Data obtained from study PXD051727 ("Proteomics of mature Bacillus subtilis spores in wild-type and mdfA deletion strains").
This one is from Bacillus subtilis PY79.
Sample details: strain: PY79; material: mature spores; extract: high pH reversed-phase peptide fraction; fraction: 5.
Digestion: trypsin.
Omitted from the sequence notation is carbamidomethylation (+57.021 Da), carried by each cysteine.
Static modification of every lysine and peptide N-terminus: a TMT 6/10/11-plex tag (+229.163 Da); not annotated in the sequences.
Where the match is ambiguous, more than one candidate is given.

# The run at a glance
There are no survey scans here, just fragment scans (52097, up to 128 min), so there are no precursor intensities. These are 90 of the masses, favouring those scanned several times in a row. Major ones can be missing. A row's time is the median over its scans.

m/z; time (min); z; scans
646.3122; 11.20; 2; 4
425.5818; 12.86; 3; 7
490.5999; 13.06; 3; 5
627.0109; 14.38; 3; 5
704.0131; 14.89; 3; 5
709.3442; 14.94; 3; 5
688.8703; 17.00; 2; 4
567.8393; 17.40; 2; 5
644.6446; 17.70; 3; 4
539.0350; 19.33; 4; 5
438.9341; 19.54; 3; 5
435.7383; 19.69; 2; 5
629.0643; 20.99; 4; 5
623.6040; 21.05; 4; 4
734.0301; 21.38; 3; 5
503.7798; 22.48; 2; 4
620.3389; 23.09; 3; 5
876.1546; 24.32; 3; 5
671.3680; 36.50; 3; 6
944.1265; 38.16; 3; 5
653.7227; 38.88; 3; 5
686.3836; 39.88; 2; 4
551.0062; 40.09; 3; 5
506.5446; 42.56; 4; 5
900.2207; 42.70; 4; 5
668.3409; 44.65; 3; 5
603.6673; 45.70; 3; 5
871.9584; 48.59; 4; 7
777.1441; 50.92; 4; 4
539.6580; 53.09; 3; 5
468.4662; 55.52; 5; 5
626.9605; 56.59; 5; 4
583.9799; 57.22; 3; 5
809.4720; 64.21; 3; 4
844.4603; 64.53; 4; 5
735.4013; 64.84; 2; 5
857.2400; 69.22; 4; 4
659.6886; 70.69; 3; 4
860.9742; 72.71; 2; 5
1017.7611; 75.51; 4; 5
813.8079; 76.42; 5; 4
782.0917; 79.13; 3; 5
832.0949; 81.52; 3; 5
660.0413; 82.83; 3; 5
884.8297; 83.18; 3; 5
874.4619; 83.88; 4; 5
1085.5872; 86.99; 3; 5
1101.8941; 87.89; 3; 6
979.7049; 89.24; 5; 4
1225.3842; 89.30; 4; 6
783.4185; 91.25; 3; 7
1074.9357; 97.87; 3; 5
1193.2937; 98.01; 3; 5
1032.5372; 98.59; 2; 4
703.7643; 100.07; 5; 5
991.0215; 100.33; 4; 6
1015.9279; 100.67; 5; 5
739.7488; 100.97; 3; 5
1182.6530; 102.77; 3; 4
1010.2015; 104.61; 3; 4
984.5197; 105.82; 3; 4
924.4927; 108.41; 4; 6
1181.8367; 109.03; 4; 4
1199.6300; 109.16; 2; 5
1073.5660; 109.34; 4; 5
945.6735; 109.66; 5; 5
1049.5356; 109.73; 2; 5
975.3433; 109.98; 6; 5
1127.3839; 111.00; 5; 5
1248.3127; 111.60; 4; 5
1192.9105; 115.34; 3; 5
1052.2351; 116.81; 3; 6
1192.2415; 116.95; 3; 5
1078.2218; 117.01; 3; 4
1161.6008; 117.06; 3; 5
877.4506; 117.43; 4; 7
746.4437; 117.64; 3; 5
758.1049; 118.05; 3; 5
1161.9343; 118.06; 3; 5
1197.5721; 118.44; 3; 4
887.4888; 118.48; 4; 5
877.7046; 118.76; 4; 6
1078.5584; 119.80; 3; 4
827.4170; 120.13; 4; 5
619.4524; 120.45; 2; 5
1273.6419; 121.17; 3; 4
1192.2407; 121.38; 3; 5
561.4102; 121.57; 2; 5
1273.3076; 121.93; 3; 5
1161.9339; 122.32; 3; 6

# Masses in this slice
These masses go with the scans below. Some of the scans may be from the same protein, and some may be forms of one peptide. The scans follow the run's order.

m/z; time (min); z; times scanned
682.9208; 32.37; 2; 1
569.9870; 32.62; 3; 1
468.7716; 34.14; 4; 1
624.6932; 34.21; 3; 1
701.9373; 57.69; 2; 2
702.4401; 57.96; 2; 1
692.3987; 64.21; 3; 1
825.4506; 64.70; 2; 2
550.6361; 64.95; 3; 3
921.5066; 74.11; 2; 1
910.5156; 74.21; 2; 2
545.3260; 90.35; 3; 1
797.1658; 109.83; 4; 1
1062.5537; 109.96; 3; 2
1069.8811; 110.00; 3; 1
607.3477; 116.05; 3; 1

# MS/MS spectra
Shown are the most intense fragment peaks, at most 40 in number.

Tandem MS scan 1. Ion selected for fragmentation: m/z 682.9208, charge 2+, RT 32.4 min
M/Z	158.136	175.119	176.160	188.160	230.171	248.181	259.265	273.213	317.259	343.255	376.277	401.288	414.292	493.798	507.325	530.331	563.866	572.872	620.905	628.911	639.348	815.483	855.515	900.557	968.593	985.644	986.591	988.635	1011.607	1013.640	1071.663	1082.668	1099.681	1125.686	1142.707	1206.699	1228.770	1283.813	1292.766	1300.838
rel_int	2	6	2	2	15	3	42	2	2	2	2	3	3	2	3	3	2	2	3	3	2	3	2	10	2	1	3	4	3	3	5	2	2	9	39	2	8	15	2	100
Ions assigned:
y1	175.119
tag ion	230.171
y3	401.288
y4	530.331
b4-CH4SO	900.557
y6	988.635
b5-CH4SO	1013.640
Match: M(+15.99)KTELIR (90%)
Protein: Bifunctional oligoribonuclease and PAP phosphatase NrnA (nrnA, O34600)

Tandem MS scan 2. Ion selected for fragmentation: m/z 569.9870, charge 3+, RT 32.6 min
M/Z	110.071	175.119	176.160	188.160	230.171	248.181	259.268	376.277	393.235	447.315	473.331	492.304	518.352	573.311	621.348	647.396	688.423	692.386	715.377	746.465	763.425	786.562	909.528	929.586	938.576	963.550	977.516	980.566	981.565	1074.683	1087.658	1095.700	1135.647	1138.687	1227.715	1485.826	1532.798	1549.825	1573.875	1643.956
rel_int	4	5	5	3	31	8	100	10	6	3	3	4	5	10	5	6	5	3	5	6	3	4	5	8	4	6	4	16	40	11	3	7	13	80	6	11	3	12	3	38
Ions assigned:
tag ion	230.171
y1	376.277
y2	447.315
b3	573.311
y5	688.423
y8	1135.647
Match: IDDQRYPSGAK (90%)
Protein: Bifunctional oligoribonuclease and PAP phosphatase NrnA (nrnA, O34600)

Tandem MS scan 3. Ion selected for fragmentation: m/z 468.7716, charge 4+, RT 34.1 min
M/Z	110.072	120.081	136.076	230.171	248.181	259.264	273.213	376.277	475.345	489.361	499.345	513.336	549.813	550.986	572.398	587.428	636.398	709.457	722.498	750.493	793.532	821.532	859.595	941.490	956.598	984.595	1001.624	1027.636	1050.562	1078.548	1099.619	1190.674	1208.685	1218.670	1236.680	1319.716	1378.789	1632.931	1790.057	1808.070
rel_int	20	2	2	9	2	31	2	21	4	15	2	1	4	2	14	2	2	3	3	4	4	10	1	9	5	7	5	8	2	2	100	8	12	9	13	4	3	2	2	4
Ions assigned:
imm(H)	110.072
imm(Y)	136.076
tag ion	230.171
y1	376.277
y2	489.361
y3-CH4SO	572.398
b1	587.428
y3	636.398
y4-CH4SO	709.457
a2	722.498
b2	750.493
a3	793.532
b3	821.532
a4	956.598
b4	984.595
b5	1099.619
a6	1208.685
b6-H2O	1218.670
b6	1236.680
b7-CH4SO	1319.716
Match: KYAYDHM(+15.99)IK (99%)
Protein: Peptidoglycan-N-acetylmuramic acid deacetylase PdaA (pdaA, O34928)

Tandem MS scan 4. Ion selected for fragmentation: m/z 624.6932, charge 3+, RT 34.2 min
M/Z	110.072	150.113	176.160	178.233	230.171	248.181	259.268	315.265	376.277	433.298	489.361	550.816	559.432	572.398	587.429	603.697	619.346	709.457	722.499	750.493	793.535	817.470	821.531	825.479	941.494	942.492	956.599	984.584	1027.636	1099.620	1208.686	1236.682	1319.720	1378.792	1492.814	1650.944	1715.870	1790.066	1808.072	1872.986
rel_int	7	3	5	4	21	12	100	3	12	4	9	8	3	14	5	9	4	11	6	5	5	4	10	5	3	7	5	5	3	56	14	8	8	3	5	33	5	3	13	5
Same neutral mass as scan 3, at another charge and at about the same time. Recurring here: that scan's b1, b2, b3, b5, b6, y1 and y2.
Ions assigned:
imm(H)	110.072
tag ion	230.171
y1	376.277
y2	489.361
a1	559.432
y3-CH4SO	572.398
b1	587.429
y4-CH4SO	709.457
a2	722.499
b2	750.493
a3	793.535
b3	821.531
b5	1099.620
a6	1208.686
b6	1236.682
b7-CH4SO	1319.720
Match: KYAYDHM(+15.99)IK (99%)
Protein: Peptidoglycan-N-acetylmuramic acid deacetylase PdaA (pdaA, O34928)

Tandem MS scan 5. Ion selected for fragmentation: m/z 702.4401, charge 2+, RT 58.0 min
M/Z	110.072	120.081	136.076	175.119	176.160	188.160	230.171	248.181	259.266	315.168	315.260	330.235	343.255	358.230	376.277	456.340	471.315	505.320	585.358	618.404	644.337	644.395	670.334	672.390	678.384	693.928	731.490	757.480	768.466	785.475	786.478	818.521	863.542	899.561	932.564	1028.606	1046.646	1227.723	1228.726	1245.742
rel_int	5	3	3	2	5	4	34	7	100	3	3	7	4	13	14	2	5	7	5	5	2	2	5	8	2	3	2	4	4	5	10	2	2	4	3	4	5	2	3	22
Ions assigned:
tag ion	230.171
int(LNS)	315.168
a1	330.235
b1	358.230
y1	376.277
b2	471.315
y2	505.320
b3	585.358
y3	618.404
a4	644.395
b4	672.390
y4	731.490
a5	757.480
b5	785.475
b5 13C	786.478
y5	818.521
y6	932.564
Match: QLNSLIEK selected as M+1 (99%)
Protein: Peptidoglycan-N-acetylmuramic acid deacetylase PdaA (pdaA, O34928)

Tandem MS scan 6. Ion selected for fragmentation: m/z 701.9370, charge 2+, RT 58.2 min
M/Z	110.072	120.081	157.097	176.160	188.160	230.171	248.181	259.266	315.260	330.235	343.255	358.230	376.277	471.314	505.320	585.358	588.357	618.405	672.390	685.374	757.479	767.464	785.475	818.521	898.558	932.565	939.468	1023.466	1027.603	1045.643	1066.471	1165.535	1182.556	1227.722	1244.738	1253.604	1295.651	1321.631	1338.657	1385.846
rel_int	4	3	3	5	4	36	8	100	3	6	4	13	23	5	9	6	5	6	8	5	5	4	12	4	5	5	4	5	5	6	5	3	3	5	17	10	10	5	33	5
Ions assigned:
tag ion	230.171
a1	330.235
b1	358.230
y1	376.277
b2	471.314
y2	505.320
b3	585.358
y3	618.405
b4	672.390
a5	757.479
b5-H2O	767.464
b5	785.475
y5	818.521
b6	898.558
y6	932.565
b7	1027.603
y7	1045.643
Match: QLNSLIEK (99%)
Protein: Peptidoglycan-N-acetylmuramic acid deacetylase PdaA (pdaA, O34928)

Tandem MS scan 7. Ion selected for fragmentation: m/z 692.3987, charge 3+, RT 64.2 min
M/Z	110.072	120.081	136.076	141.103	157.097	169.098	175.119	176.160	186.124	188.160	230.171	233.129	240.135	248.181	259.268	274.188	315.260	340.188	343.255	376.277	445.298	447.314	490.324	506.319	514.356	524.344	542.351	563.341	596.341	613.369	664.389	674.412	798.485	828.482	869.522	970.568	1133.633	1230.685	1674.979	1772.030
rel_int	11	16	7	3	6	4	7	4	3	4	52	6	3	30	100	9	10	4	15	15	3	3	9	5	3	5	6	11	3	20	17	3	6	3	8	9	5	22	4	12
Ions assigned: no ion series assigned
Match: not identified

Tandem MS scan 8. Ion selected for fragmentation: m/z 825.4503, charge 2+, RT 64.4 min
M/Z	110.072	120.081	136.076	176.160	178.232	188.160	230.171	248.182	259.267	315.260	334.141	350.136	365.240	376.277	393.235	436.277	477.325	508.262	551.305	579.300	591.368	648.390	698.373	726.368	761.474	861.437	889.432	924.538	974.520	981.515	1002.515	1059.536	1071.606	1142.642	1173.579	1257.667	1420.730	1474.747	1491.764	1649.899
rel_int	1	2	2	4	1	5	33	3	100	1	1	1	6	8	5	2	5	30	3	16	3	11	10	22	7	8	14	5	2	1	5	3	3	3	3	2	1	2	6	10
Ions assigned:
imm(F)	120.081
imm(Y)	136.076
tag ion	230.171
int(DAF)	334.141
a1	365.240
y1	376.277
b1	393.235
y2	477.325
b2	508.262
a3	551.305
b3	579.300
y3	591.368
y4	648.390
a4	698.373
b4	726.368
y5	761.474
a5	861.437
b5	889.432
y6	924.538
a6	974.520
b6	1002.515
b7	1059.536
y7	1071.606
y8	1142.642
b8	1173.579
y9	1257.667
precursor	1649.899
Match: YDAFYLGNTK (99%)
Protein: Peptidoglycan-N-acetylmuramic acid deacetylase PdaA (pdaA, O34928)

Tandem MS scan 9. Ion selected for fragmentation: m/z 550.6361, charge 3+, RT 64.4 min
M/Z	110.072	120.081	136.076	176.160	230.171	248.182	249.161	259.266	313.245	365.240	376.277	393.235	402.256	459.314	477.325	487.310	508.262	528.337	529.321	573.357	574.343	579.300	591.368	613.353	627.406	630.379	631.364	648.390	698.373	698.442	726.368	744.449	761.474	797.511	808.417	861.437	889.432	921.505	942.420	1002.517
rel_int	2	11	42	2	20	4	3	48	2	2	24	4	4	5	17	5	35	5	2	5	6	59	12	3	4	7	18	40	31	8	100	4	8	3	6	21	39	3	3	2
Same neutral mass as scan 8, at another charge and at about the same time. The peaks in common include that scan's b4, b5, b6, y1, y2, y3, y4 and y5.
Ions assigned:
imm(F)	120.081
imm(Y)	136.076
tag ion	230.171
a1	365.240
y1	376.277
b1	393.235
y2-H2O	459.314
y2	477.325
b2	508.262
y3-H2O	573.357
y3-NH3	574.343
b3	579.300
y3	591.368
y4-H2O	630.379
y4-NH3	631.364
y4	648.390
a4	698.373
b4	726.368
y5-NH3	744.449
y5	761.474
a5	861.437
b5	889.432
b6	1002.517
Match: YDAFYLGNTK (99%)
Protein: Peptidoglycan-N-acetylmuramic acid deacetylase PdaA (pdaA, O34928)

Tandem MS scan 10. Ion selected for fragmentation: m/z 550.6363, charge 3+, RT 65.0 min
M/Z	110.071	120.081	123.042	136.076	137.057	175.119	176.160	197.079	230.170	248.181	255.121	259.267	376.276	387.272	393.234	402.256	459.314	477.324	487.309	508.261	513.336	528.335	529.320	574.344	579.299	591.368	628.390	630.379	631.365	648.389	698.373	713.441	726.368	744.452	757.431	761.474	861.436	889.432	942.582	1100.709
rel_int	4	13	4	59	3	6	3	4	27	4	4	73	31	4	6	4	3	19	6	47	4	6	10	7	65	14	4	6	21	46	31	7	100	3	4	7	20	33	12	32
Same precursor as scan 9. Shared peaks include scan 9's b3, b4, b5, y1, y2, y3, y4 and y5.
Ions assigned:
imm(F)	120.081
imm(Y)	136.076
tag ion	230.170
y1	376.276
b1	393.234
y2-H2O	459.314
y2	477.324
b2	508.261
y3-NH3	574.344
b3	579.299
y3	591.368
y4-H2O	630.379
y4-NH3	631.365
y4	648.389
a4	698.373
b4	726.368
y5-NH3	744.452
y5	761.474
a5	861.436
b5	889.432
Match: YDAFYLGNTK (99%)
Protein: Peptidoglycan-N-acetylmuramic acid deacetylase PdaA (pdaA, O34928)

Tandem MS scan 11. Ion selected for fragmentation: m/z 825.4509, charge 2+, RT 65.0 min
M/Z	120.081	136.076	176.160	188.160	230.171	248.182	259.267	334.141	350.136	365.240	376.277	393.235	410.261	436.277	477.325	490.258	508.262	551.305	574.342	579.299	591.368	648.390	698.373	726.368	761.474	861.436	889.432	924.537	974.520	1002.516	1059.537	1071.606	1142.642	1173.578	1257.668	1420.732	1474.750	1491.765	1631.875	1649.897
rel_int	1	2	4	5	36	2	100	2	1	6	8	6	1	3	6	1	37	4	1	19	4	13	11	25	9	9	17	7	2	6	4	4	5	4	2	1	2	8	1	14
Same neutral mass as scan 10, at another charge and at about the same time. Shared peaks include that scan's b3, b4, b5, y1, y2, y3, y4 and y5.
Ions assigned:
imm(F)	120.081
imm(Y)	136.076
tag ion	230.171
int(DAF)	334.141
a1	365.240
y1	376.277
b1	393.235
y2	477.325
b2	508.262
a3	551.305
y3-NH3	574.342
b3	579.299
y3	591.368
y4	648.390
a4	698.373
b4	726.368
y5	761.474
a5	861.436
b5	889.432
y6	924.537
a6	974.520
b6	1002.516
b7	1059.537
y7	1071.606
y8	1142.642
b8	1173.578
y9	1257.668
precursor	1649.897
Match: YDAFYLGNTK (99%)
Protein: Peptidoglycan-N-acetylmuramic acid deacetylase PdaA (pdaA, O34928)

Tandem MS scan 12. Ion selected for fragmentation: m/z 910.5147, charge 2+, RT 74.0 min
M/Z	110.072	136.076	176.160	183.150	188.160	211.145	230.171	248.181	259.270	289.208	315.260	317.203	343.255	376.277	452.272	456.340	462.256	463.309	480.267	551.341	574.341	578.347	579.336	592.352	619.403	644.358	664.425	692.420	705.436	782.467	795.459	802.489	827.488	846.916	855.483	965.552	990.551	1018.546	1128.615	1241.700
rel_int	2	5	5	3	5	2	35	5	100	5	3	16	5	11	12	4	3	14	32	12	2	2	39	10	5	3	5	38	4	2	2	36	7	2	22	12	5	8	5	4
Ions assigned:
imm(Y)	136.076
int(PI-CO)	183.150
int(PI)	211.145
tag ion	230.171
a1	289.208
b1	317.203
y1	376.277
a2	452.272
b2-H2O	462.256
y2	463.309
b2	480.267
a3	551.341
y3-H2O	574.341
b3	579.336
y3	592.352
a4	664.425
b4	692.420
y4	705.436
y5	802.489
a5	827.488
b5	855.483
y6	965.552
a6	990.551
b6	1018.546
y7	1128.615
y8	1241.700
Match: SYVLYYPIESK (99%)
Protein: UPF0473 protein YrzB (yrzB, O34828)

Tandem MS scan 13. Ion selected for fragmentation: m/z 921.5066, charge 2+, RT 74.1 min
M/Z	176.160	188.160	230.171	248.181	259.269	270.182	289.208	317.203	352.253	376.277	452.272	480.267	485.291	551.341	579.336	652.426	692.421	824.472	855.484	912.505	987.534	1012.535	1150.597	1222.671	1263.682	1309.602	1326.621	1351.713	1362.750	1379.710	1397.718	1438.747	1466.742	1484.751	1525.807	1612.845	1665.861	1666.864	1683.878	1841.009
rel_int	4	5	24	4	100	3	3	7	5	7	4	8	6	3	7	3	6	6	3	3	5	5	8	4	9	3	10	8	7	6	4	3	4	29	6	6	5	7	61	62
Against scan 12, the neutral mass is about 21.98 Da heavier. Recurring here: that scan's b1, b2, b3, b4, b5 and y1. Moved by the same mass: scan 12's y5 to 824.472, y6 to 987.534, y7 to 1150.597, y8 to 1263.682.
Ions assigned:
tag ion	230.171
a1	289.208
b1	317.203
y1	376.277
a2	452.272
b2	480.267
a3	551.341
b3	579.336
b4	692.421
y5	824.472
b5	855.484
precursor-H2O^2+	912.505
y6	987.534
y7	1150.597
y8	1263.682
a9	1351.713
y9	1362.750
b9	1379.710
a10	1438.747
b10	1466.742
y10	1525.807
Match: SYVLYYPIESK plus a sodium ion in place of a proton (+21.982 Da), site not determined (90%)
Protein: UPF0473 protein YrzB (yrzB, O34828)

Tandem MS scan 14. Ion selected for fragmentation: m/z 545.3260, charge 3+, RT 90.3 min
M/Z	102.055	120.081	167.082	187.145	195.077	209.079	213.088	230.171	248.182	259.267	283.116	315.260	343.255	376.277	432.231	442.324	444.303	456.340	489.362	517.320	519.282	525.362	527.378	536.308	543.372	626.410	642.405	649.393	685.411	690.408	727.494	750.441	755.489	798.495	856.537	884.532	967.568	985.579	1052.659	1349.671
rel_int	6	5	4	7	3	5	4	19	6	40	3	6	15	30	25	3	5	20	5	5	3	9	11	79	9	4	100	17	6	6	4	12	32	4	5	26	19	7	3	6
Ions assigned:
imm(E)	102.055
tag ion	230.171
a1	315.260
b1	343.255
y1	376.277
b2	456.340
y2-NH3	519.282
b3	527.378
y2	536.308
b4	642.405
y3	649.393
a5	727.494
y4	750.441
b5	755.489
a6	856.537
b6	884.532
b7-H2O	967.568
b7	985.579
Match: ILADLETLCK (99%)
Protein: Bifunctional oligoribonuclease and PAP phosphatase NrnA (nrnA, O34600)

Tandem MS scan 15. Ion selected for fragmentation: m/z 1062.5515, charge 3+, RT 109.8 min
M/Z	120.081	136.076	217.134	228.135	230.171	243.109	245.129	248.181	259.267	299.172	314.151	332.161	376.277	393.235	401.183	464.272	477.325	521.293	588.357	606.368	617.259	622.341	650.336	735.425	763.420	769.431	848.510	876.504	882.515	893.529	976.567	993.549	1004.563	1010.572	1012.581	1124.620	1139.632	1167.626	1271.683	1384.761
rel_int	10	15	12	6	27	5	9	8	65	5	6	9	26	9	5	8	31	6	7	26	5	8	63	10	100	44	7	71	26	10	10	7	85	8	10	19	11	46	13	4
Ions assigned:
imm(F)	120.081
imm(Y)	136.076
int(PF-CO)	217.134
tag ion	230.171
int(NQ)	243.109
int(PF)	245.129
int(PFS-H2O)	314.151
int(PFS)	332.161
y1	376.277
b1	393.235
b2	464.272
y2	477.325
b3	521.293
y3-H2O	588.357
y3	606.368
a4	622.341
b4	650.336
a5	735.425
b5	763.420
y4	769.431
a6	848.510
b6	876.504
y5	882.515
a7	976.567
y6-NH3	993.549
b7	1004.563
y6	1010.572
y7	1124.620
a8	1139.632
b8	1167.626
y8	1271.683
y9	1384.761
Match: YAGELIQYPFSSSELFNQLYETK (99%)
Protein: Bifunctional oligoribonuclease and PAP phosphatase NrnA (nrnA, O34600)

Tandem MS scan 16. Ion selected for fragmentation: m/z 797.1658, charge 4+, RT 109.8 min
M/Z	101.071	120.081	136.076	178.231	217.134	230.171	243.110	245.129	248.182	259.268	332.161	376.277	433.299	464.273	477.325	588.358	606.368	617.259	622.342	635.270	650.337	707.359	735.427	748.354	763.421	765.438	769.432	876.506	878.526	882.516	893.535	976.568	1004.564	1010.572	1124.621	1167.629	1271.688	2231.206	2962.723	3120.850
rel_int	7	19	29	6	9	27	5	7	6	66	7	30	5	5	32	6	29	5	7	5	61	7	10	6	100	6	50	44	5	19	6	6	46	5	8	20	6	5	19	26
Same neutral mass as scan 15, at another charge and at about the same time. Recurring here: that scan's y1, y2, y3, y4, y5, y6, y7 and y8.
Ions assigned:
imm(Q)	101.071
imm(F)	120.081
imm(Y)	136.076
int(PF-CO)	217.134
tag ion	230.171
int(NQ)	243.110
int(PF)	245.129
int(PFS)	332.161
y1	376.277
b2	464.273
y2	477.325
y3-H2O	588.358
y3	606.368
a4	622.342
int(PFSSSE)	635.270
b4	650.337
a5	735.427
b5	763.421
y4	769.432
b6	876.506
y5	882.516
a7	976.568
b7	1004.564
y6	1010.572
y7	1124.621
b8	1167.629
y8	1271.688
Match: YAGELIQYPFSSSELFNQLYETK (99%)
Protein: Bifunctional oligoribonuclease and PAP phosphatase NrnA (nrnA, O34600)

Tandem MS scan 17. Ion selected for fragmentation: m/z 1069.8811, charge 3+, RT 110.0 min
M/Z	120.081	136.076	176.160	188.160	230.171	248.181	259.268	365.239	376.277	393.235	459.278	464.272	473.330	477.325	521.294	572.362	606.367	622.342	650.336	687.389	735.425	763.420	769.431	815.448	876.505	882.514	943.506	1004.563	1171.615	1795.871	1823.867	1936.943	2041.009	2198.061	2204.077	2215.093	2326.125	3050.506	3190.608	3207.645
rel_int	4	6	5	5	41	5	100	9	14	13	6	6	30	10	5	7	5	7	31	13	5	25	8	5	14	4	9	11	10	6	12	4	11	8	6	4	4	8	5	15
Compared with scan 16, this peptide measures about 21.99 Da heavier. Shared peaks include scan 16's b5, b6, b7, y1, y2, y3, y4 and y5.
Ions assigned:
imm(F)	120.081
imm(Y)	136.076
tag ion	230.171
a1	365.239
y1	376.277
b1	393.235
b2	464.272
y2	477.325
b3	521.294
y3	606.367
a4	622.342
b4	650.336
a5	735.425
b5	763.420
y4	769.431
b6	876.505
y5	882.514
b7	1004.563
a14	1795.871
b14	1823.867
b15	1936.943
y15	2041.009
b17	2198.061
y16	2204.077
b18	2326.125
precursor	3207.645
Match: YAGELIQYPFSSSELFNQLYETK and a sodium ion in place of a proton (+21.982 Da), position not fixed by the fragments (90%)
Protein: Bifunctional oligoribonuclease and PAP phosphatase NrnA (nrnA, O34600)

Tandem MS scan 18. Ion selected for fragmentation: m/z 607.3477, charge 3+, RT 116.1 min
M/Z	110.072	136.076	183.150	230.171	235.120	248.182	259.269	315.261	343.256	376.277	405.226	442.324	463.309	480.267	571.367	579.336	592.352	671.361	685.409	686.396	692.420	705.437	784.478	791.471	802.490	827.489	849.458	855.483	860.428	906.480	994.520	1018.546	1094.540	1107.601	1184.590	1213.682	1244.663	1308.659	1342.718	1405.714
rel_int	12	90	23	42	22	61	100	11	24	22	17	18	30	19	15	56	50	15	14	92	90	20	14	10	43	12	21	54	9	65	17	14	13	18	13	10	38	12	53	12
Same neutral mass as scan 12, in a different charge state, but 42 min later. Shared peaks include scan 12's b4, b5, b6, y1, y2, y3, y4 and y5.
Ions assigned:
imm(Y)	136.076
tag ion	230.171
y1	376.277
y2	463.309
b2	480.267
b3	579.336
y3	592.352
b4	692.420
y4	705.437
y5-H2O	784.478
y5	802.490
a5	827.489
b5	855.483
b6	1018.546
Match: SYVLYYPIESK (99%)
Protein: UPF0473 protein YrzB (yrzB, O34828)

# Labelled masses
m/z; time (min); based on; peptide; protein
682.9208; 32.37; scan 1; M(+15.99)KTELIR; nrnA
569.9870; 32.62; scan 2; IDDQRYPSGAK; nrnA
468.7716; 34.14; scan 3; KYAYDHM(+15.99)IK; pdaA
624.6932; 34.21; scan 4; KYAYDHM(+15.99)IK; pdaA
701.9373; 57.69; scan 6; QLNSLIEK; pdaA
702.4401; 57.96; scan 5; QLNSLIEK selected as M+1; pdaA
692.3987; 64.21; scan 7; unassigned; -
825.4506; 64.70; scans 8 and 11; YDAFYLGNTK; pdaA
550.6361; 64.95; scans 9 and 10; YDAFYLGNTK; pdaA
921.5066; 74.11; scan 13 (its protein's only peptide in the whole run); SYVLYYPIESK, carrying a sodium ion in place of a proton (+21.982 Da) at an undetermined site; yrzB (rests on one peptide)
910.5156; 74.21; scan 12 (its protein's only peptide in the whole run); SYVLYYPIESK; yrzB (rests on one peptide)
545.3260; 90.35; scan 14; ILADLETLCK; nrnA
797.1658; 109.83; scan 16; YAGELIQYPFSSSELFNQLYETK; nrnA
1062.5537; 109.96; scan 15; YAGELIQYPFSSSELFNQLYETK; nrnA
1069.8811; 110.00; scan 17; YAGELIQYPFSSSELFNQLYETK + a sodium ion in place of a proton (+21.982 Da) (site open); nrnA
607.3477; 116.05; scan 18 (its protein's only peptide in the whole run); SYVLYYPIESK; yrzB (rests on one peptide)

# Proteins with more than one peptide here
- Scans 1, 2, 14, 15, 16 and 17: 4 peptides of Bifunctional oligoribonuclease and PAP phosphatase NrnA (nrnA, O34600). These scans cover residues 1-7, 87-97, 172-194 and 301-310 of its 313 residues.
- Scans 3, 4, 5, 6, 8, 9, 10 and 11: 3 peptides of Peptidoglycan-N-acetylmuramic acid deacetylase PdaA (pdaA, O34928). These scans cover residues 47-64 and 203-211 of its 263 residues.